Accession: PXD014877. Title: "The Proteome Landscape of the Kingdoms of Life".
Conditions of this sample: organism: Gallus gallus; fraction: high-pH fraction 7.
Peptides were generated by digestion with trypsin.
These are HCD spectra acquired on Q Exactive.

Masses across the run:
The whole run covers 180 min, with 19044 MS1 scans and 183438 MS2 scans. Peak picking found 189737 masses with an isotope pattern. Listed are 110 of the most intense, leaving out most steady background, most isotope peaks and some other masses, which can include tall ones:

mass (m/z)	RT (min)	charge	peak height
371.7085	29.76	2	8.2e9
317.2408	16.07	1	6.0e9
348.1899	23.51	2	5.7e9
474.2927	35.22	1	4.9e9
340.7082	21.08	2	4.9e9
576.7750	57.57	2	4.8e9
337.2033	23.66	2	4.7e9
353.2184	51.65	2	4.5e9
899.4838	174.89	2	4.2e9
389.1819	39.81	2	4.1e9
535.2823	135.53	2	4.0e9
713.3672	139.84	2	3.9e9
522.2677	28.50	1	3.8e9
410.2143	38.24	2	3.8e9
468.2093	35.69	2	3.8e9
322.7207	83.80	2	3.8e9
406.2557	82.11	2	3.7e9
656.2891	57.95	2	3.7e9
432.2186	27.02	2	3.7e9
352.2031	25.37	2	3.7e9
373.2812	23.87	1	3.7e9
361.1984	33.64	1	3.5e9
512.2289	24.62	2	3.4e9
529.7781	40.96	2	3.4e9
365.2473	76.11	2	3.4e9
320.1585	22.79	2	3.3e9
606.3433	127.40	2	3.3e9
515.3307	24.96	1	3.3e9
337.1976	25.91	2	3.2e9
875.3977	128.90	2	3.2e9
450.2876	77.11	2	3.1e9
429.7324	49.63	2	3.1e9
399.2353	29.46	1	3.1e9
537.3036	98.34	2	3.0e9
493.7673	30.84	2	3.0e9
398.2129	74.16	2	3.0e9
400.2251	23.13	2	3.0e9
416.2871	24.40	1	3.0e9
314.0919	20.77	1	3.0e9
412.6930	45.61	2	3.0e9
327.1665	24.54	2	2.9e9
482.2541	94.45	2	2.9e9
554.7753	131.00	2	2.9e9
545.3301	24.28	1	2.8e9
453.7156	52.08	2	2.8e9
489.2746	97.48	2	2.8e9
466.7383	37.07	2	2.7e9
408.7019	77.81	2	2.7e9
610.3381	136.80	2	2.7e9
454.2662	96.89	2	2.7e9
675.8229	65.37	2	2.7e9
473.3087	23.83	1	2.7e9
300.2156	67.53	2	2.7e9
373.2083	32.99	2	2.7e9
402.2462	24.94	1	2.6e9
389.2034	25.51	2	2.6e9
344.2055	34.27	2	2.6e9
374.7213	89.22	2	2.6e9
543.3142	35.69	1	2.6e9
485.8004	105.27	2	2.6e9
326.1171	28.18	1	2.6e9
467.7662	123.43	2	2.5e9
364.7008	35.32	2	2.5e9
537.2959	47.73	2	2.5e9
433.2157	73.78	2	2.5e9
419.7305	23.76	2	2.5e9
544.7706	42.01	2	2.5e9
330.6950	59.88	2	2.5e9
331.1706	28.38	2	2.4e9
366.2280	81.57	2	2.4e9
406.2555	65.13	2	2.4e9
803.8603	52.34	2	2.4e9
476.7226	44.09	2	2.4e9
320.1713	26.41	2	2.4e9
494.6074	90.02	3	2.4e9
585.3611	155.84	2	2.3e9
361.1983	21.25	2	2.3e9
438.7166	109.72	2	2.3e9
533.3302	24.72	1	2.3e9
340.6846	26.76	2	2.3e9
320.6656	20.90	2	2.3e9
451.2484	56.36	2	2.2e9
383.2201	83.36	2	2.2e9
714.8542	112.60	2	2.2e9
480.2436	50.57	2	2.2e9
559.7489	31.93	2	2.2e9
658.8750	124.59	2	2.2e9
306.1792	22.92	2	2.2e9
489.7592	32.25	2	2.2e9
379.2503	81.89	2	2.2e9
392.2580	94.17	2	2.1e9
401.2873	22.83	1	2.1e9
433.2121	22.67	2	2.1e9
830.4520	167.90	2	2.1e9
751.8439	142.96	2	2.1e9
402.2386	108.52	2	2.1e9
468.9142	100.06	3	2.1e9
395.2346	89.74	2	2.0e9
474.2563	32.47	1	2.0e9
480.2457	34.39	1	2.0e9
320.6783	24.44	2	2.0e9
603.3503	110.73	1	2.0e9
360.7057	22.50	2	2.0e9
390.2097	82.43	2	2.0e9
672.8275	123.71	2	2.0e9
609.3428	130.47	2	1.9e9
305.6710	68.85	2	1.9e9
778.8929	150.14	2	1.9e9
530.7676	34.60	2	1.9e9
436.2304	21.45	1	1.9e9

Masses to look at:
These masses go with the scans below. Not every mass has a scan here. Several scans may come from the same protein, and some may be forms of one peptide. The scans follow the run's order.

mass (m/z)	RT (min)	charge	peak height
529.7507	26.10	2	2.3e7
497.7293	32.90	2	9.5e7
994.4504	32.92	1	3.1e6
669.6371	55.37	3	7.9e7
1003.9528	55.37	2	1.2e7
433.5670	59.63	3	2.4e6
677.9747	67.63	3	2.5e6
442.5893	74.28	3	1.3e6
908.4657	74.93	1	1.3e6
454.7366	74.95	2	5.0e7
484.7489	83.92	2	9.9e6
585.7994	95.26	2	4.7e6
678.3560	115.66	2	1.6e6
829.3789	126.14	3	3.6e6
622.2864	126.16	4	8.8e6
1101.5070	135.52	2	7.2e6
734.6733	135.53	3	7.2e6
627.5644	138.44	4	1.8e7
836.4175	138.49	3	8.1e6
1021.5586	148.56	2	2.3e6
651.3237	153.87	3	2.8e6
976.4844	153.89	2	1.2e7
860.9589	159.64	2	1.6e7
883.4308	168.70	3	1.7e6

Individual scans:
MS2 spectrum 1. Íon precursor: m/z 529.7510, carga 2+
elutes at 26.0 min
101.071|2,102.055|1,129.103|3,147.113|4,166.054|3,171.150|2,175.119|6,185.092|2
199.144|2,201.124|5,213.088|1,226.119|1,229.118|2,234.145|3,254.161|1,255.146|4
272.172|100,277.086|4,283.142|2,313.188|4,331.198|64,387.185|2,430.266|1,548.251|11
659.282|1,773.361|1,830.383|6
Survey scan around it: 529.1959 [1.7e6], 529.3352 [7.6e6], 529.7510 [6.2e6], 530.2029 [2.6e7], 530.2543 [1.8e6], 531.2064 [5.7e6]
Matched peaks: [(548.251, "y5"), (830.383, "y8"), (201.124, "a2"), (147.113, "y1"), (129.103, "y1-H2O"), (101.071, "immonium Q"), (229.118, "b2"), (387.185, "y7++"), (659.282, "y6-NH3"), (773.361, "y7"), (102.055, "immonium E")]
Putative IDs:
1) VEGPQPSC[Carbamidomethyl]GK: probable
Protein: Cellular tumor antigen p53 (TP53, P10360)

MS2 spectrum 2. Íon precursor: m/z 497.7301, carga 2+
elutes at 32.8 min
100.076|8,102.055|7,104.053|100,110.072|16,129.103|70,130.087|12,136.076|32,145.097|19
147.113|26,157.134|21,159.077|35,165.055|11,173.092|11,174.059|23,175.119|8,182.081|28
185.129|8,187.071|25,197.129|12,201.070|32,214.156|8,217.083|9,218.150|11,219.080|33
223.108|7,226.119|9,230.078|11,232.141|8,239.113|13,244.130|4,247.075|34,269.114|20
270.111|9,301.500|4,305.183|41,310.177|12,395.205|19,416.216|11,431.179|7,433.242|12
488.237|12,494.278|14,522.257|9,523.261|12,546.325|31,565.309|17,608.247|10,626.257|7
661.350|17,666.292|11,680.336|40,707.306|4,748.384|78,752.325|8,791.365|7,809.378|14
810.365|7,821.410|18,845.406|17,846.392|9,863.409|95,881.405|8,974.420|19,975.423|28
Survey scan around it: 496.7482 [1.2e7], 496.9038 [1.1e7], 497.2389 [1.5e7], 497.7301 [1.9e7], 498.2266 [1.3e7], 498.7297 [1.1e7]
Matched peaks: [(104.053, "immonium M"), (863.409, "y8"), (748.384, "y7"), (129.103, "y1-H2O"), (305.183, "y3"), (159.077, "internal SA"), (247.075, "b2"), (219.080, "a2"), (546.325, "y5"), (147.113, "y1"), (661.350, "y6"), (845.406, "y8-H2O"), (433.242, "y4"), (130.087, "y1-NH3"), (416.216, "y4-NH3"), (218.150, "y2"), (846.392, "y8-NH3"), (431.179, "internal DSDL")]
Putative IDs:
1) MDSDLQSAK: secure
Protein: MMS19 nucleotide excision repair protein (MMS19, A0A8V0ZLK5)

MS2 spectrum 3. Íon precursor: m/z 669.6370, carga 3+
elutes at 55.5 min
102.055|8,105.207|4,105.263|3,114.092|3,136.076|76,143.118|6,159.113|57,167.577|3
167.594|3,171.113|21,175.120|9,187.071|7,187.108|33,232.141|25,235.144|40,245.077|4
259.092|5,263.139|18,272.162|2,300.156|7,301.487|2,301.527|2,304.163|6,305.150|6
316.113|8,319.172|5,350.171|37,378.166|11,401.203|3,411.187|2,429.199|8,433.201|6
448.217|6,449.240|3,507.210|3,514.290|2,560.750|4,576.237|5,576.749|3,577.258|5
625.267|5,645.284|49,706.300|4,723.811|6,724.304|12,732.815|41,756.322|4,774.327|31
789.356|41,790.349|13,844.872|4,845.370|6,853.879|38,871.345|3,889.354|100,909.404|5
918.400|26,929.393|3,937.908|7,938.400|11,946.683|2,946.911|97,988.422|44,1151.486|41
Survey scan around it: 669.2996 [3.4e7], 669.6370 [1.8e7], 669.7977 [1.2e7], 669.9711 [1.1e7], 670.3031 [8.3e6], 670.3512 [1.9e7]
Matched peaks: [(946.911, "y16++"), (789.356, "y13++"), (732.815, "y12++"), (853.879, "y14++"), (918.400, "y15++"), (171.113, "b2"), (724.304, "y12-NH3++"), (938.400, "y16-NH3++"), (175.120, "y1"), (429.199, "b4"), (102.055, "immonium E"), (316.113, "internal GEE"), (300.156, "b3"), (937.908, "y16-H2O++"), (143.118, "a2"), (845.370, "y14-NH3++"), (723.811, "y12-H2O++"), (448.217, "y4"), (577.258, "y5"), (625.267, "y10++"), (319.172, "y3"), (560.750, "y9++"), (706.300, "y6"), (844.872, "y14-H2O++"), (401.203, "a4"), (272.162, "a3"), (411.187, "b4-H2O")]
Putative IDs:
1) LGEELQSEREEEEEGSR isolated at M+1: secure
Protein: MMS19 nucleotide excision repair protein (MMS19, A0A8V0ZLK5)

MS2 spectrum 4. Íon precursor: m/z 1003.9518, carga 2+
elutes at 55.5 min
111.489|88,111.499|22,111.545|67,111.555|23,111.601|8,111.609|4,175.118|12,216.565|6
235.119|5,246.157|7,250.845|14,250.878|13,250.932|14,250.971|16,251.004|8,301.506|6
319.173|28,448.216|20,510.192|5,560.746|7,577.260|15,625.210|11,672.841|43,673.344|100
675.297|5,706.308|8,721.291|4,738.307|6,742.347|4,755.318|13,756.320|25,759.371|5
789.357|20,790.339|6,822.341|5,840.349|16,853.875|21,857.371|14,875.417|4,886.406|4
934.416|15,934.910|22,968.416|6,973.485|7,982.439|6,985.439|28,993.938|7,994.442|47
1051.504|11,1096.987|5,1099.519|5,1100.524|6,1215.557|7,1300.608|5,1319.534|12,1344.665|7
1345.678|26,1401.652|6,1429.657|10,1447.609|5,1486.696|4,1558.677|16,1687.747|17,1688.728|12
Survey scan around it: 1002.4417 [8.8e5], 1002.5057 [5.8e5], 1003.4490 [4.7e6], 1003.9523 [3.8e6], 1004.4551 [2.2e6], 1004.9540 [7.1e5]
Matched peaks: [(994.442, "parent-H2O++"), (319.173, "y3"), (853.875, "y14++"), (448.216, "y4"), (789.357, "y13++"), (1687.747, "b14"), (1558.677, "b13"), (577.260, "y5"), (1319.534, "y11-NH3"), (1688.728, "y14-H2O"), (175.118, "y1"), (1429.657, "b12"), (706.308, "y6"), (560.746, "y9++"), (1401.652, "a12"), (1447.609, "y12-NH3"), (1300.608, "b11"), (886.406, "b8")]
Putative IDs:
1) LGEELQSEREEEEEGSR isolated at M+1: secure
Protein: MMS19 nucleotide excision repair protein (MMS19, A0A8V0ZLK5)

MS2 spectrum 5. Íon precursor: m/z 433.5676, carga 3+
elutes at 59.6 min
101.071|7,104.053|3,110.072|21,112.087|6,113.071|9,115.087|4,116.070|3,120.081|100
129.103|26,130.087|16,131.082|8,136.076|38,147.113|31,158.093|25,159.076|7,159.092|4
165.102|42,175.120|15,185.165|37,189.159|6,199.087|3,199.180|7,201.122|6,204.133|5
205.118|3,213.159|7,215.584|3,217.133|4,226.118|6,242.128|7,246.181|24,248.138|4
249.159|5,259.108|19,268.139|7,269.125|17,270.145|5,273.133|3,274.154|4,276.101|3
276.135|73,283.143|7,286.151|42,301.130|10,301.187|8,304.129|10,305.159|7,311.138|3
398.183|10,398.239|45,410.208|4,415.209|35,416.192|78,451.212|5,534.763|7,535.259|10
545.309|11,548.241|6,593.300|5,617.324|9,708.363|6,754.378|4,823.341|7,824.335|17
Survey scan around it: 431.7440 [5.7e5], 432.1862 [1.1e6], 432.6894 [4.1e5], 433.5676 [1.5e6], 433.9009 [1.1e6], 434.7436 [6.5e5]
Matched peaks: [(120.081, "immonium F"), (398.239, "b4"), (185.165, "a2"), (147.113, "y1"), (129.103, "y1-H2O"), (246.181, "y2"), (110.072, "immonium H"), (130.087, "y1-NH3"), (545.309, "b5"), (535.259, "y11-NH3++"), (617.324, "y7"), (213.159, "b2"), (101.071, "immonium Q"), (534.763, "y11-H2O++"), (593.300, "y12++"), (754.378, "y8")]
Putative IDs:
1) LVQGFHGAGADVK: favoured
Protein: MMS19 nucleotide excision repair protein (MMS19, A0A8V0ZLK5), if the peptide is right

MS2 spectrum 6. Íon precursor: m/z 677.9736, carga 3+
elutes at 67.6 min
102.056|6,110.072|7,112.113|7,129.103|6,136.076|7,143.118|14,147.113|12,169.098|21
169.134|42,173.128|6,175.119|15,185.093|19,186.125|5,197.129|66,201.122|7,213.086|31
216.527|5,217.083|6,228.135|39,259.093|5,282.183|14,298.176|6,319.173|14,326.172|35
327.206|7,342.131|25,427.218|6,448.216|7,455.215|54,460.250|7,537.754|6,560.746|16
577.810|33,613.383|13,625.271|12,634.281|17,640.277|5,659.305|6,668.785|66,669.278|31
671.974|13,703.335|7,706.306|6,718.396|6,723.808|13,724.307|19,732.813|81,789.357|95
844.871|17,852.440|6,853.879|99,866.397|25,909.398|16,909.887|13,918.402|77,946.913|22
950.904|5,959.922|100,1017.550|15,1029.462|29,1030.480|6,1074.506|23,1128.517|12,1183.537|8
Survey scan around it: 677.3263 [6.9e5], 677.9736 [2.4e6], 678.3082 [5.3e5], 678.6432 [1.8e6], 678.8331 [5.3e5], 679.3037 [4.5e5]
Matched peaks: [(853.879, "y14++"), (789.357, "y13++"), (732.813, "y12++"), (918.402, "y15++"), (197.129, "b2"), (668.785, "y11++"), (455.215, "b4"), (169.134, "a2"), (326.172, "b3"), (946.913, "y16++"), (724.307, "y12-NH3++"), (844.871, "y14-H2O++"), (909.398, "y15-H2O++"), (560.746, "y9++"), (175.119, "y1"), (319.173, "y3"), (671.974, "parent-H2O+++"), (723.808, "y12-H2O++"), (909.887, "y15-NH3++"), (625.271, "y10++"), (448.216, "y4"), (112.113, "a1"), (102.056, "immonium E"), (217.083, "internal SE"), (706.306, "y6"), (298.176, "a3"), (427.218, "a4"), (259.093, "internal EE")]
Putative IDs:
1) [Delta:H(2)C(2)]-LGEELQSEREEEEEGSR: favoured
Protein: MMS19 nucleotide excision repair protein (MMS19, A0A8V0ZLK5), if the peptide is right

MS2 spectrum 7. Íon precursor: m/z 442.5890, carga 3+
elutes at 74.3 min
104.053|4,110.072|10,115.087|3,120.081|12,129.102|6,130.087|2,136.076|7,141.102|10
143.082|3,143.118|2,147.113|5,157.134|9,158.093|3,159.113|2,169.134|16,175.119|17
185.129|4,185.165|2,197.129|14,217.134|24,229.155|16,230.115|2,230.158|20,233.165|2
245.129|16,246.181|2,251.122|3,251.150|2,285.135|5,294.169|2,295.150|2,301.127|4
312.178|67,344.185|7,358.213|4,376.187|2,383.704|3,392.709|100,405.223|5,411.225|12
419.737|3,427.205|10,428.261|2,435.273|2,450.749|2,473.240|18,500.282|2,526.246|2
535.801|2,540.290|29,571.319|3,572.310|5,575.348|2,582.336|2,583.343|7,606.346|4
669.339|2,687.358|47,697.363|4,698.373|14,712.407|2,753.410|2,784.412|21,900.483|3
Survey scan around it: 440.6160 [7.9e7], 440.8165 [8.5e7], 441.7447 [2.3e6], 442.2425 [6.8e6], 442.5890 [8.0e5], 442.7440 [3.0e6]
Matched peaks: [(175.119, "y1"), (110.072, "immonium H"), (157.134, "a2"), (185.129, "b2"), (900.483, "y8"), (158.093, "y1-NH3"), (571.319, "y11++"), (450.749, "y8++"), (712.407, "y6"), (535.801, "y10++"), (575.348, "y5"), (500.282, "y9++")]
Putative IDs:
1) ALAAVSTHTSIVR: probable
Protein: MMS19 nucleotide excision repair protein (MMS19, A0A8V0ZLK5)

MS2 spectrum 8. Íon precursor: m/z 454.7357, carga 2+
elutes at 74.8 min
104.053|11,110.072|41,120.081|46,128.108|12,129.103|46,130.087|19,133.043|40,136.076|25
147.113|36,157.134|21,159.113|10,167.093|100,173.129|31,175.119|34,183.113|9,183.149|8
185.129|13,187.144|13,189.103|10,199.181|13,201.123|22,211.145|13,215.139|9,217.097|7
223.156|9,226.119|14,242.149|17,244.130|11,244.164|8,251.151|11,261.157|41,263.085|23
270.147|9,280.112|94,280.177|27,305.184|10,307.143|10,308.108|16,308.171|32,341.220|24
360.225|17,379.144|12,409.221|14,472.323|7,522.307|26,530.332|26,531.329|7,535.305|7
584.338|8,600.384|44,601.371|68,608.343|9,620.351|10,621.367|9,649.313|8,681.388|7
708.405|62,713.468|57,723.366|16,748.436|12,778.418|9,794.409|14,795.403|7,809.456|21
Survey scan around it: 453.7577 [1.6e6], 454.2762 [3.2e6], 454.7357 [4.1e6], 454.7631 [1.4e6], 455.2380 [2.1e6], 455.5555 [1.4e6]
Matched peaks: [(280.112, "a2"), (601.371, "y6"), (129.103, "y1-H2O"), (120.081, "immonium F"), (261.157, "y2"), (133.043, "a1"), (147.113, "y1"), (530.332, "y5"), (341.220, "internal AGLV"), (130.087, "y1-NH3"), (360.225, "y3"), (242.149, "internal AGL"), (308.108, "b2"), (748.436, "y7"), (379.144, "b3"), (244.130, "y2-NH3"), (584.338, "y6-NH3")]
Putative IDs:
1) C[Carbamidomethyl]FAGLVNK: secure
Protein: MMS19 nucleotide excision repair protein (MMS19, A0A8V0ZLK5)

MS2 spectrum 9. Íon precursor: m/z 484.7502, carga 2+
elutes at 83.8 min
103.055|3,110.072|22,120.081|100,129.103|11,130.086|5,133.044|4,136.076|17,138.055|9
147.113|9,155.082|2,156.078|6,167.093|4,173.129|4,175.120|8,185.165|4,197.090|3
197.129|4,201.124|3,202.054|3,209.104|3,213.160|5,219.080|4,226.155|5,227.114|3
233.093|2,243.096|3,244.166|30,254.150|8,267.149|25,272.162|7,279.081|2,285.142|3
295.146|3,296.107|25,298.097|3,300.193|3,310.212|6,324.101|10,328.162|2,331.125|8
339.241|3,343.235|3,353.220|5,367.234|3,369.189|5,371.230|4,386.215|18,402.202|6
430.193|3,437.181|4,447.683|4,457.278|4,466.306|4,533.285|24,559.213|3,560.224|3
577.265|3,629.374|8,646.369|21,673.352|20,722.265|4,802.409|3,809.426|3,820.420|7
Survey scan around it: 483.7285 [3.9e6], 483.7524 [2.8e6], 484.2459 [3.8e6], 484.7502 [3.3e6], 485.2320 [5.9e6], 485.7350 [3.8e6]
Matched peaks: [(120.081, "immonium F"), (244.166, "y2"), (267.149, "a2"), (673.352, "y6"), (129.103, "y1-H2O"), (147.113, "y1"), (331.125, "internal TDN"), (820.420, "y7"), (402.202, "y7-NH3++"), (130.086, "y1-NH3"), (226.155, "y2-H2O"), (457.278, "y4"), (295.146, "b2"), (343.235, "y3"), (430.193, "internal TDNV"), (802.409, "y7-H2O")]
Putative IDs:
1) FFTDNVPK isolated at M+1: secure
Protein: MMS19 nucleotide excision repair protein (MMS19, A0A8V0ZLK5)

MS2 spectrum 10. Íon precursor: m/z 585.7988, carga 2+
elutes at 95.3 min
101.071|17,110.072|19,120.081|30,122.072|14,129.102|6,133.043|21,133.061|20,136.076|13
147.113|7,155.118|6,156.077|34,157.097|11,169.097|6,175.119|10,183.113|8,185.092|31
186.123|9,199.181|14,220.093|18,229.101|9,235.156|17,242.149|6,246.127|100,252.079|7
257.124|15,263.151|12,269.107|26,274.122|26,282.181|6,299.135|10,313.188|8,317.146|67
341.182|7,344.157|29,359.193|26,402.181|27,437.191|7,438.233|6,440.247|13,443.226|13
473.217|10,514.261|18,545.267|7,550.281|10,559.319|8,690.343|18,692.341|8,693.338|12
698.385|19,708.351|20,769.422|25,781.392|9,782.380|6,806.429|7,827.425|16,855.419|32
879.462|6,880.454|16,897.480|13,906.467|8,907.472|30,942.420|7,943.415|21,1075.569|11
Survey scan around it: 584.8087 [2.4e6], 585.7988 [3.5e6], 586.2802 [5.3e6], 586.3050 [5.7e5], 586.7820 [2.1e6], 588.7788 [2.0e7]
Matched peaks: [(246.127, "a2"), (156.077, "y1"), (344.157, "y3"), (402.181, "b3"), (274.122, "b2"), (359.193, "internal AVST"), (769.422, "y8"), (133.043, "a1"), (110.072, "immonium H"), (698.385, "y7"), (514.261, "y5"), (101.071, "immonium Q"), (880.454, "y9-NH3"), (257.124, "y2"), (897.480, "y9"), (443.226, "y4"), (473.217, "b4"), (313.188, "internal LQA"), (879.462, "y9-H2O"), (242.149, "internal AAV")]
Putative IDs:
1) C[Carbamidomethyl]LQALAAVSTH: secure
Protein: MMS19 nucleotide excision repair protein (MMS19, A0A8V0ZLK5)

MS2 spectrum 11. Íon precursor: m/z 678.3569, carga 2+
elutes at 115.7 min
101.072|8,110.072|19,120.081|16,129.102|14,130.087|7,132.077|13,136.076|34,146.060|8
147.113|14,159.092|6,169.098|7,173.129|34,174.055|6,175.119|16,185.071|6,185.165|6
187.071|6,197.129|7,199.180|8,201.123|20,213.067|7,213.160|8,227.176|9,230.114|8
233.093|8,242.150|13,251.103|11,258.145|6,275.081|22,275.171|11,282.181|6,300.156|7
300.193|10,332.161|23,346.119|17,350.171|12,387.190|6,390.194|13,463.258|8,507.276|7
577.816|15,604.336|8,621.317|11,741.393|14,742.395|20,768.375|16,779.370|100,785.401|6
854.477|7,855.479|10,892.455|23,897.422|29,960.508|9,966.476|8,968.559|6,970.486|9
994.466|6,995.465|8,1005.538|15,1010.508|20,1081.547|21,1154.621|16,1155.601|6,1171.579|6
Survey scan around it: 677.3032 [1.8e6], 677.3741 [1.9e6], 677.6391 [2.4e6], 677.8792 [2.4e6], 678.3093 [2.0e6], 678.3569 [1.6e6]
Matched peaks: [(897.422, "b7"), (1081.547, "b9"), (1010.508, "b8"), (201.123, "y2-NH3"), (120.081, "immonium F"), (768.375, "b6"), (147.113, "y1"), (129.102, "y1-H2O"), (275.171, "y3"), (197.129, "b2-H2O"), (130.087, "y1-NH3"), (258.145, "y3-NH3")]
Putative IDs:
1) TLFM[Oxidation]MKELAGAK: outside chance
2) TLFMM[Oxidation]KELAGAK: outside chance
Protein: E3 ubiquitin-protein ligase CBL (CBL, P22681, Homo sapiens), if the peptide is right

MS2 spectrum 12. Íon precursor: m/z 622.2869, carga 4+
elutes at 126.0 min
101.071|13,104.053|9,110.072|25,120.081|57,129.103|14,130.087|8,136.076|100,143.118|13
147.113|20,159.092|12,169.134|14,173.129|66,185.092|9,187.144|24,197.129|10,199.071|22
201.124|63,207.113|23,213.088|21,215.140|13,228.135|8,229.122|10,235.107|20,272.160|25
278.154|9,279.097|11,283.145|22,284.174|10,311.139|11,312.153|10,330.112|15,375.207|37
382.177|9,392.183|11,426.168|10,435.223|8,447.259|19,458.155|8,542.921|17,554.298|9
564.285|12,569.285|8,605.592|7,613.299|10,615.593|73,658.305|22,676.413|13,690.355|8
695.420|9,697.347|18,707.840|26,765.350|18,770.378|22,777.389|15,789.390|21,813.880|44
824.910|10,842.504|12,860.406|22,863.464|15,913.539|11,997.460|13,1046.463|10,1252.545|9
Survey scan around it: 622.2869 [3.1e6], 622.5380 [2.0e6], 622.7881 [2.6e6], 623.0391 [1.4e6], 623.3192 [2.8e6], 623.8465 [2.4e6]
Matched peaks: [(136.076, "immonium Y"), (173.129, "a2"), (201.124, "b2"), (120.081, "immonium F"), (375.207, "y3"), (707.840, "y13++"), (110.072, "immonium H"), (272.160, "b3"), (207.113, "internal AY-CO"), (860.406, "y8"), (283.145, "internal YF-CO"), (658.305, "y12++"), (213.088, "internal DP"), (147.113, "y1"), (235.107, "internal AY"), (765.350, "y14++"), (697.347, "y7"), (542.921, "y15+++"), (129.103, "y1-H2O"), (997.460, "y9"), (564.285, "b5-H2O"), (311.139, "internal YF"), (279.097, "internal YD"), (426.168, "internal FYD"), (312.153, "y6-NH3++"), (104.053, "immonium M"), (382.177, "internal AYF"), (185.092, "internal DP-CO"), (278.154, "y2"), (435.223, "b4"), (569.285, "y5"), (130.087, "y1-NH3")]
Putative IDs:
1) TVAYFYDPDVGNFHYGAGHPMK: secure
Protein: Histone deacetylase 3 (HDAC3, P56520)

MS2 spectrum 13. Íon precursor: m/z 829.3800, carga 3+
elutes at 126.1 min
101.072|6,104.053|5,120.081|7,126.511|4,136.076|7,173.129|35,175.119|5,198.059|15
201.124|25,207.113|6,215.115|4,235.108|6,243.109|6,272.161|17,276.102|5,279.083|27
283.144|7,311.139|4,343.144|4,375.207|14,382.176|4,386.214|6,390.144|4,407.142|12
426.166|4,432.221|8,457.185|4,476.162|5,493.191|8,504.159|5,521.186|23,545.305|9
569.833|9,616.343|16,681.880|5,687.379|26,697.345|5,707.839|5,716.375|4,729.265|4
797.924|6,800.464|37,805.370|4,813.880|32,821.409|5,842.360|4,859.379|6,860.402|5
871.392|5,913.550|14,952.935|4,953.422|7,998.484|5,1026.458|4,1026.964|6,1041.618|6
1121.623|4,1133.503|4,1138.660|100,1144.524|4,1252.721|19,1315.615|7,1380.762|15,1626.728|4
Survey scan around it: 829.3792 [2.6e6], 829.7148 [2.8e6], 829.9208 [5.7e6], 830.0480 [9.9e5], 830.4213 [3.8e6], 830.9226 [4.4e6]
Same neutral mass as scan 12, in a different charge state and at about the same time. The peaks in common include that scan's b2, b3, y3, y7, y8 and y13++.
Matched peaks: [(173.129, "a2"), (201.124, "b2"), (272.161, "b3"), (375.207, "y3"), (136.076, "immonium Y"), (120.081, "immonium F"), (1315.615, "y12"), (1026.964, "y18++ iso1"), (697.345, "y7"), (860.402, "y8"), (104.053, "immonium M"), (707.839, "y13++"), (871.392, "y16++"), (1026.458, "y18++"), (805.370, "y15-NH3++"), (426.166, "internal FYD"), (382.176, "internal AYF"), (952.935, "y17++"), (1626.728, "b14"), (1144.524, "y10")]
Putative IDs:
1) TVAYFYDPDVGNFHYGAGHPMK: secure
Protein: Histone deacetylase 3 (HDAC3, P56520)

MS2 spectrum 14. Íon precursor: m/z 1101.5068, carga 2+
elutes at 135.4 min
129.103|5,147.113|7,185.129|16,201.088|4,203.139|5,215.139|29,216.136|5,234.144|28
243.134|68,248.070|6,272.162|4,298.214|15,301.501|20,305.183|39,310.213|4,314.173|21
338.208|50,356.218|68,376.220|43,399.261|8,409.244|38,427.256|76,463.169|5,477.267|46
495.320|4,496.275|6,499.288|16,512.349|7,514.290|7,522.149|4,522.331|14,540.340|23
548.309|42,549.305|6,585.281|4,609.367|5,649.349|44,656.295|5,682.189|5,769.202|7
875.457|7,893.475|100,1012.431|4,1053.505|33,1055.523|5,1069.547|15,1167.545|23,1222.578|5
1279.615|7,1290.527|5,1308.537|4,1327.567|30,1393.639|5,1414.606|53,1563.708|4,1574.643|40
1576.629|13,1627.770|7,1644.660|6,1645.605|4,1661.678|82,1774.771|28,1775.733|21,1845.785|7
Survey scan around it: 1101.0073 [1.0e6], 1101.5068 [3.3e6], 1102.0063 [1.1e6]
Matched peaks: [(893.475, "y9"), (1661.678, "y15"), (427.256, "b4"), (243.134, "b2"), (356.218, "b3"), (1414.606, "y13"), (338.208, "b3-H2O"), (477.267, "y5"), (649.349, "y7"), (376.220, "y4"), (548.309, "y6"), (1574.643, "y14"), (305.183, "y3"), (409.244, "b4-H2O"), (1053.505, "y10"), (1327.567, "y12"), (215.139, "a2"), (1774.771, "y16"), (234.144, "y2"), (540.340, "b5"), (1167.545, "y11"), (185.129, "internal LA"), (298.214, "internal LLA"), (522.331, "b5-H2O"), (399.261, "a4"), (1845.785, "y17"), (512.349, "a5"), (875.457, "y9-H2O"), (147.113, "y1"), (1644.660, "y15-NH3"), (248.070, "internal SC[Carbamidomethyl]"), (129.103, "y1-H2O"), (216.136, "y2-H2O"), (609.367, "b6-H2O"), (1290.527, "b11-H2O"), (272.162, "internal ALS"), (1308.537, "b11")]
Putative IDs:
1) ELLALSC[Carbamidomethyl]SC[Carbamidomethyl]NC[Carbamidomethyl]PFTATAASK isolated at M+1: secure
Protein: MMS19 nucleotide excision repair protein (MMS19, A0A8V0ZLK5)

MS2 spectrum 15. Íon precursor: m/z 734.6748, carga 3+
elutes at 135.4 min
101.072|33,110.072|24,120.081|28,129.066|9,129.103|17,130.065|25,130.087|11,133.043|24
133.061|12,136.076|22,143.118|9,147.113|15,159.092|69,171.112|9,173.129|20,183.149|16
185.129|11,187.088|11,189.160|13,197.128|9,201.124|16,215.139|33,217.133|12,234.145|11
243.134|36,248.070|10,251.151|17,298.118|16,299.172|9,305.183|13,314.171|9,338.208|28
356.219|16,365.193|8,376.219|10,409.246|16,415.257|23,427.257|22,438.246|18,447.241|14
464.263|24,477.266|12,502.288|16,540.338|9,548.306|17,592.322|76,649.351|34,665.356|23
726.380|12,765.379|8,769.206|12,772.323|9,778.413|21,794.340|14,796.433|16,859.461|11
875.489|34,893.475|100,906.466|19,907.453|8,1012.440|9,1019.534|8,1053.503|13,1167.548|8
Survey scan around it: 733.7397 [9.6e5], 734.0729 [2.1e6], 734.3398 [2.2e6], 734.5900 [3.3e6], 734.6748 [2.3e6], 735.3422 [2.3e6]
Matched peaks: [(893.475, "y9"), (243.134, "b2"), (649.351, "y7"), (215.139, "a2"), (120.081, "immonium F"), (338.208, "b3-H2O"), (133.043, "immonium C(cam)"), (427.257, "b4"), (778.413, "y8-H2O"), (548.306, "y6"), (129.103, "y1-H2O"), (409.246, "b4-H2O"), (356.219, "b3"), (147.113, "y1"), (447.241, "y9++"), (305.183, "y3"), (1053.503, "y10"), (477.266, "y5"), (234.145, "y2"), (130.087, "y1-NH3"), (376.219, "y4"), (540.338, "b5"), (1167.548, "y11")]
Putative IDs:
1) ELLALSC[Carbamidomethyl]SC[Carbamidomethyl]NC[Carbamidomethyl]PFTATAASK isolated at M+1: secure
Protein: MMS19 nucleotide excision repair protein (MMS19, A0A8V0ZLK5)

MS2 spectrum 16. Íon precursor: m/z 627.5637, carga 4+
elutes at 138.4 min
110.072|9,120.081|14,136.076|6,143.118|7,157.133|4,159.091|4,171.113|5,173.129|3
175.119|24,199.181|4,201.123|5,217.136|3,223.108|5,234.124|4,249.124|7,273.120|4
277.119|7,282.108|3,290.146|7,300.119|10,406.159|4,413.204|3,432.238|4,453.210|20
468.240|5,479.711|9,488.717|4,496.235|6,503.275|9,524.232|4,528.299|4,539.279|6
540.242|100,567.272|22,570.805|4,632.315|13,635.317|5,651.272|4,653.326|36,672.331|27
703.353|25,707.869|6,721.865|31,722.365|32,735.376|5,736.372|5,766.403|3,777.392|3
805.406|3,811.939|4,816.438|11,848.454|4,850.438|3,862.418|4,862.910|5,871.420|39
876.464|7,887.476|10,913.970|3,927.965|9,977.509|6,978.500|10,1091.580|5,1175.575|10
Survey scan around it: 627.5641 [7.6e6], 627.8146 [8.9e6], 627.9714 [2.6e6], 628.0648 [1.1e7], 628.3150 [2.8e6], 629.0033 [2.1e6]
Matched peaks: [(540.242, "y4"), (871.420, "b16++"), (653.326, "y5"), (722.365, "b13++ iso1"), (721.865, "b13++"), (672.331, "b12++"), (175.119, "y1"), (567.272, "b5"), (453.210, "y3"), (300.119, "internal PSD"), (110.072, "immonium H"), (927.965, "b17++"), (290.146, "y2"), (136.076, "immonium Y"), (496.235, "b4"), (539.279, "a5"), (468.240, "a4"), (635.317, "y5-H2O"), (201.123, "internal LS"), (862.910, "b16-NH3++"), (273.120, "y2-NH3"), (862.418, "b16-H2O++"), (173.129, "internal LS-CO"), (282.108, "internal PSD-H2O"), (217.136, "a2"), (413.204, "internal PSDL")]
Putative IDs:
1) MLNHAPSVQIHDVPSDLLSYDR: secure
Protein: Histone deacetylase 3 (HDAC3, P56520)

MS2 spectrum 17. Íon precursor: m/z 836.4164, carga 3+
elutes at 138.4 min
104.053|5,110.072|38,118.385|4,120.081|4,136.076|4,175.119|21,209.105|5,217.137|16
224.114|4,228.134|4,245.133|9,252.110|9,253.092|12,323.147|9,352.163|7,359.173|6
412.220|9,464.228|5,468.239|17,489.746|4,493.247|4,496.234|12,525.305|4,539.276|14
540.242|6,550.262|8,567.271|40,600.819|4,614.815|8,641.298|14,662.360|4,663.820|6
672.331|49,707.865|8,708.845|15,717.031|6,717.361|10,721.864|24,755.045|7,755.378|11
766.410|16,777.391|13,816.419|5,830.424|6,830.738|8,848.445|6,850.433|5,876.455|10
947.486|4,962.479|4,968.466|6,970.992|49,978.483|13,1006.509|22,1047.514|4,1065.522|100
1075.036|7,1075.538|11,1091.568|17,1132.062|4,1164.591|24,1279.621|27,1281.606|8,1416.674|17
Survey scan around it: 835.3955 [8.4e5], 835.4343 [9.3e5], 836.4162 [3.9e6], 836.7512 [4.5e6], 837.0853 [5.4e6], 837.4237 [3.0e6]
The same neutral mass as scan 16, in a different charge state and at about the same time. Recurring here: that scan's b4, b5, b12++, b13++, y1 and y4.
Matched peaks: [(1065.522, "y9"), (672.331, "b12++"), (970.992, "y17++"), (567.271, "b5"), (110.072, "immonium H"), (1279.621, "y11"), (1164.591, "y10"), (721.864, "b13++"), (1006.509, "y18++"), (175.119, "y1"), (468.239, "a4"), (1416.674, "y12"), (1091.568, "b10"), (766.410, "y6"), (217.137, "a2"), (708.845, "y12++"), (539.276, "a5"), (978.483, "b9"), (496.234, "b4"), (253.092, "internal HD"), (755.378, "y20+++ iso1"), (1075.538, "y19++ iso1"), (717.361, "y19+++ iso1"), (245.133, "b2"), (323.147, "internal NHA"), (252.110, "internal NH"), (412.220, "internal PSVQ"), (830.738, "parent-NH3+++"), (614.815, "b11++"), (1075.036, "y19++"), (755.045, "y20+++"), (352.163, "internal HDV"), (663.820, "b12-NH3++"), (968.466, "y8"), (717.031, "y19+++"), (540.242, "y4"), (359.173, "b3"), (850.433, "b8"), (209.105, "internal HA"), (104.053, "immonium M"), (525.305, "internal PSVQI"), (962.479, "y17-NH3++"), (228.134, "internal LN"), (1132.062, "y20++"), (136.076, "immonium Y"), (224.114, "internal NH-CO"), (489.746, "b9++"), (662.360, "internal PSVQIH"), (1047.514, "y9-H2O")]
Putative IDs:
1) MLNHAPSVQIHDVPSDLLSYDR: secure
Protein: Histone deacetylase 3 (HDAC3, P56520)

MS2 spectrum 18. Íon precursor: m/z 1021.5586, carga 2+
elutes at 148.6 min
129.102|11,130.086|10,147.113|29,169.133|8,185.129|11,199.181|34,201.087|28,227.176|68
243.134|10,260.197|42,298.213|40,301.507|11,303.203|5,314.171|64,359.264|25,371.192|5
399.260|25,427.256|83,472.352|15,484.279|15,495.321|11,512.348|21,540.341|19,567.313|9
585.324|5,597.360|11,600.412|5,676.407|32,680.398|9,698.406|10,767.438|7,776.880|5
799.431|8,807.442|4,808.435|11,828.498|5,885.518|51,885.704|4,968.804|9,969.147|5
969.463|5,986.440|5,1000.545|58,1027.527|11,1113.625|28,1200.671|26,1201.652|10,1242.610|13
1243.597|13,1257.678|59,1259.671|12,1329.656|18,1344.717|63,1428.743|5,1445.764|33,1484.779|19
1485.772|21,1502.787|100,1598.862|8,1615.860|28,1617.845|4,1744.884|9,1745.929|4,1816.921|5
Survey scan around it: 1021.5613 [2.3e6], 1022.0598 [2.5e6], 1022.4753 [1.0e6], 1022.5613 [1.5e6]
Matched peaks: no ion series assigned
Putative IDs: no confident match

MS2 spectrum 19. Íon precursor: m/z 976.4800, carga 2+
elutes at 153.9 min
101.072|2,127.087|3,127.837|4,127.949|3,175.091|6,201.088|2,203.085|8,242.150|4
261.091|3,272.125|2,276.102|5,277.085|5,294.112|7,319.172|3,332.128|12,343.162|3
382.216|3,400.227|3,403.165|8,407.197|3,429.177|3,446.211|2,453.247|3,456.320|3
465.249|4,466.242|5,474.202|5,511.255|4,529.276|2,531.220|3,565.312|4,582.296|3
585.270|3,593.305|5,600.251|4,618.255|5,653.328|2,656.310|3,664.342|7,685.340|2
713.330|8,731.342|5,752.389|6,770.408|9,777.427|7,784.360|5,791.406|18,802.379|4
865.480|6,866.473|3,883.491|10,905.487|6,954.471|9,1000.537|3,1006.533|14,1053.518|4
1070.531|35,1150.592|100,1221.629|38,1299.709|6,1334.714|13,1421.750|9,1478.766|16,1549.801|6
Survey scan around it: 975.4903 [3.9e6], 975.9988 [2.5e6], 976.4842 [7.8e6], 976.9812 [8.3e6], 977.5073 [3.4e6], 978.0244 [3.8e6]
Matched peaks: [(1150.592, "y10"), (1221.629, "y11"), (791.406, "y7"), (1478.766, "y14"), (1334.714, "y12"), (332.128, "b3"), (954.471, "y8"), (1421.750, "y13"), (403.165, "b4"), (203.085, "b2"), (713.330, "b8-H2O"), (175.091, "a2"), (1549.801, "y15"), (731.342, "b8"), (474.202, "b5"), (618.255, "b7"), (466.242, "y4"), (802.379, "b9"), (600.251, "b7-H2O"), (565.312, "y5"), (531.220, "b6"), (261.091, "internal ME"), (319.172, "y3"), (201.088, "internal EA"), (272.125, "internal EAA"), (446.211, "a5")]
Putative IDs:
1) AMEAAGSLAPVYPEVFSGR: secure
Protein: MMS19 nucleotide excision repair protein (MMS19, A0A8V0ZLK5)

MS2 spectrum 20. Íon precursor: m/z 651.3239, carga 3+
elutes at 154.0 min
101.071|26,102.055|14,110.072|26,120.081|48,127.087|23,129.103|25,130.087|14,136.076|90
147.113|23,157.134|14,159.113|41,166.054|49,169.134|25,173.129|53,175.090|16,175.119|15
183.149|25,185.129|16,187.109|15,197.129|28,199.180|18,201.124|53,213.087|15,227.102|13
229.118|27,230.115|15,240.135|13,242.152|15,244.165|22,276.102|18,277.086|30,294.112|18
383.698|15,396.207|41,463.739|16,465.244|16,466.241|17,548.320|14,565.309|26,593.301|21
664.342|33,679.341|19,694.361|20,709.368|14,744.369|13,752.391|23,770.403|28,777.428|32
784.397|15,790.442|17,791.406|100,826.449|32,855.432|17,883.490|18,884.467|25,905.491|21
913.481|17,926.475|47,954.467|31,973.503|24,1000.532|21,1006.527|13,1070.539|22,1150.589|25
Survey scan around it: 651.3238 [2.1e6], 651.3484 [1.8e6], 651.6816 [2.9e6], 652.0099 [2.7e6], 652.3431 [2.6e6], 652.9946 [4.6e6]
The same neutral mass as scan 19, in a different charge state and at about the same time. Recurring here: scan 19's y4, y5, y7, y8 and y10.
Matched peaks: [(791.406, "y7"), (136.076, "immonium Y"), (120.081, "immonium F"), (396.207, "y7++"), (954.467, "y8"), (565.309, "y5"), (1150.589, "y10"), (466.241, "y4"), (175.090, "a2"), (175.119, "y1"), (102.055, "immonium E")]
Putative IDs:
1) AMEAAGSLAPVYPEVFSGR: probable
Protein: MMS19 nucleotide excision repair protein (MMS19, A0A8V0ZLK5)

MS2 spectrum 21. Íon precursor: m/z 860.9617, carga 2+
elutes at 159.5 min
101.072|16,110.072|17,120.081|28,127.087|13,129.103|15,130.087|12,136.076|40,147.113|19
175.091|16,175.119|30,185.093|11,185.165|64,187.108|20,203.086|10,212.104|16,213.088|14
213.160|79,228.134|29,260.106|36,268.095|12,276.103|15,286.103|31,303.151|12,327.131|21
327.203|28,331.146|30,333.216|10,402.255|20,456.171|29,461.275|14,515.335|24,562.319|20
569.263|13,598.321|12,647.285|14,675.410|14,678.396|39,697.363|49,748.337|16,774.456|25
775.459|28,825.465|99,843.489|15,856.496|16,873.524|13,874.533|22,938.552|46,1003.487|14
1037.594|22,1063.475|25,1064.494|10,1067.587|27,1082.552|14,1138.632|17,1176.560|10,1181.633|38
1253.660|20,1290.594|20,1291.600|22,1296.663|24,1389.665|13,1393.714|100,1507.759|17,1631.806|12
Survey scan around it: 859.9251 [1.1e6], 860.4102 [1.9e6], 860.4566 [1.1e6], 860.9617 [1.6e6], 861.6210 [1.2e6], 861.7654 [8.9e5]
Matched peaks: [(1393.714, "y11"), (825.465, "y6"), (213.160, "b2"), (185.165, "a2"), (697.363, "y11++"), (938.552, "y7"), (136.076, "immonium Y"), (678.396, "y5"), (1181.633, "y9"), (175.119, "y1"), (456.171, "internal PDNE"), (228.134, "internal LN"), (327.203, "b3"), (120.081, "immonium F"), (1067.587, "y8"), (1296.663, "y10"), (515.335, "y4"), (327.131, "internal NPD"), (1507.759, "y12"), (101.072, "immonium Q"), (212.104, "internal NP"), (213.088, "internal PD"), (569.263, "internal PDNEI"), (185.093, "internal PD-CO")]
Putative IDs:
1) VLNPDNEIFYLQVR isolated at M+1: secure
Protein: Cellular tumor antigen p53 (TP53, P10360)

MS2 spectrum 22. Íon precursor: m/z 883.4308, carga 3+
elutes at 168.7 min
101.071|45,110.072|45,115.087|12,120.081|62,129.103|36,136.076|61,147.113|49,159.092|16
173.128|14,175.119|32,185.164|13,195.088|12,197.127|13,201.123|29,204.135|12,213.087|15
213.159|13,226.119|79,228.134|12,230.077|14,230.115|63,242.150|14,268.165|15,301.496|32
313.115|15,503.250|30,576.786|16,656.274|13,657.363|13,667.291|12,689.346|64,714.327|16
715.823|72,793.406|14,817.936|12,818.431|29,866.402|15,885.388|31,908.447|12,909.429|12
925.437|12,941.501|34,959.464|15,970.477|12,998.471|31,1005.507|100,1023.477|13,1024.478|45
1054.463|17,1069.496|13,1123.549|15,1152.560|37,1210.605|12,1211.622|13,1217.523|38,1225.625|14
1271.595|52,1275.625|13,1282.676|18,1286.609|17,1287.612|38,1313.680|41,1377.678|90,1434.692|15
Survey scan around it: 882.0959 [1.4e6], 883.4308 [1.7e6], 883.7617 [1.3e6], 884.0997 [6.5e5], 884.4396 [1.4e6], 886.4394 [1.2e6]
Matched peaks: [(1005.507, "y9"), (1377.678, "y12"), (689.346, "y12++"), (120.081, "immonium F"), (1271.595, "b12"), (110.072, "immonium H"), (101.071, "immonium Q"), (1313.680, "y12-CH4SO"), (1287.612, "y23-NH3++"), (1152.560, "y10"), (941.501, "y9-CH4SO"), (175.119, "y1"), (998.471, "b9"), (885.388, "b8"), (503.250, "y9++"), (159.092, "immonium W"), (576.786, "y10++"), (1069.496, "b10"), (656.274, "b6"), (970.477, "a9"), (195.088, "b2"), (908.447, "y8")]
Putative IDs:
1) GHSGW[Dioxidation]VTQIATTPQFPDM[Oxidation]ILSASR: outside chance
Protein: Small ribosomal subunit protein RACK1 (gnb2l1, O42248, Danio rerio), if the peptide is right

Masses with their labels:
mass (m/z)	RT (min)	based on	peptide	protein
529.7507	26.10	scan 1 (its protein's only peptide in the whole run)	VEGPQPSC[Carbamidomethyl]GK	TP53 (rests on one peptide)
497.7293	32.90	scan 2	MDSDLQSAK	MMS19
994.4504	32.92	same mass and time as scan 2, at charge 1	MDSDLQSAK	MMS19
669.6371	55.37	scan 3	LGEELQSEREEEEEGSR isolated at M+1	MMS19
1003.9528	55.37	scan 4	LGEELQSEREEEEEGSR isolated at M+1	MMS19
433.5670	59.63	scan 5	LVQGFHGAGADVK (uncertain)	MMS19, if the peptide is right
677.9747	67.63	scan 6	[Delta:H(2)C(2)]-LGEELQSEREEEEEGSR (uncertain)	MMS19, if the peptide is right
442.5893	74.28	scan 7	ALAAVSTHTSIVR	MMS19
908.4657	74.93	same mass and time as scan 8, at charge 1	C[Carbamidomethyl]FAGLVNK	MMS19
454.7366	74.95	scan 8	C[Carbamidomethyl]FAGLVNK	MMS19
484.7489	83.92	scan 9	FFTDNVPK isolated at M+1	MMS19
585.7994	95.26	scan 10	C[Carbamidomethyl]LQALAAVSTH	MMS19
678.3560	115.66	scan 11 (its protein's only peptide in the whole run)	TLFM[Oxidation]MKELAGAK (only a guess)	CBL, if the peptide is right (rests on one peptide)
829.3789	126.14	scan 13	TVAYFYDPDVGNFHYGAGHPMK	HDAC3
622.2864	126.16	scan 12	TVAYFYDPDVGNFHYGAGHPMK	HDAC3
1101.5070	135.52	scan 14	ELLALSC[Carbamidomethyl]SC[Carbamidomethyl]NC[Carbamidomethyl]PFTATAASK isolated at M+1	MMS19
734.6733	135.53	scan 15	ELLALSC[Carbamidomethyl]SC[Carbamidomethyl]NC[Carbamidomethyl]PFTATAASK isolated at M+1	MMS19
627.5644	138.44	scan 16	MLNHAPSVQIHDVPSDLLSYDR	HDAC3
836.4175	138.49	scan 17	MLNHAPSVQIHDVPSDLLSYDR	HDAC3
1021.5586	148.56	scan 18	unlabelled	-
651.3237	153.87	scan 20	AMEAAGSLAPVYPEVFSGR	MMS19
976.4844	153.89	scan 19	AMEAAGSLAPVYPEVFSGR	MMS19
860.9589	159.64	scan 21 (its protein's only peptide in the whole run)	VLNPDNEIFYLQVR isolated at M+1	TP53 (rests on one peptide)
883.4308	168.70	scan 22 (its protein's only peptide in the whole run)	GHSGW[Dioxidation]VTQIATTPQFPDM[Oxidation]ILSASR (only a guess)	gnb2l1, if the peptide is right (rests on one peptide)

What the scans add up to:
- Scans 1 and 21: 2 peptides of Cellular tumor antigen p53 (TP53, P10360). These scans cover residues 303-316 and 350-359 of its 367 residues.
- Scans 2, 3, 4, 7, 8, 9, 10, 14, 15, 19 and 20: 8 peptides of MMS19 nucleotide excision repair protein (MMS19, A0A8V0ZLK5). These scans cover residues 259-267, 497-515, 520-536, 545-560, 732-759 and 860-867 of its 997 residues. Scans 5 and 6 may belong here too.
- Scans 12, 13, 16 and 17: 2 peptides of Histone deacetylase 3 (HDAC3, P56520). These scans cover residues 4-25 and 368-389 of its 428 residues.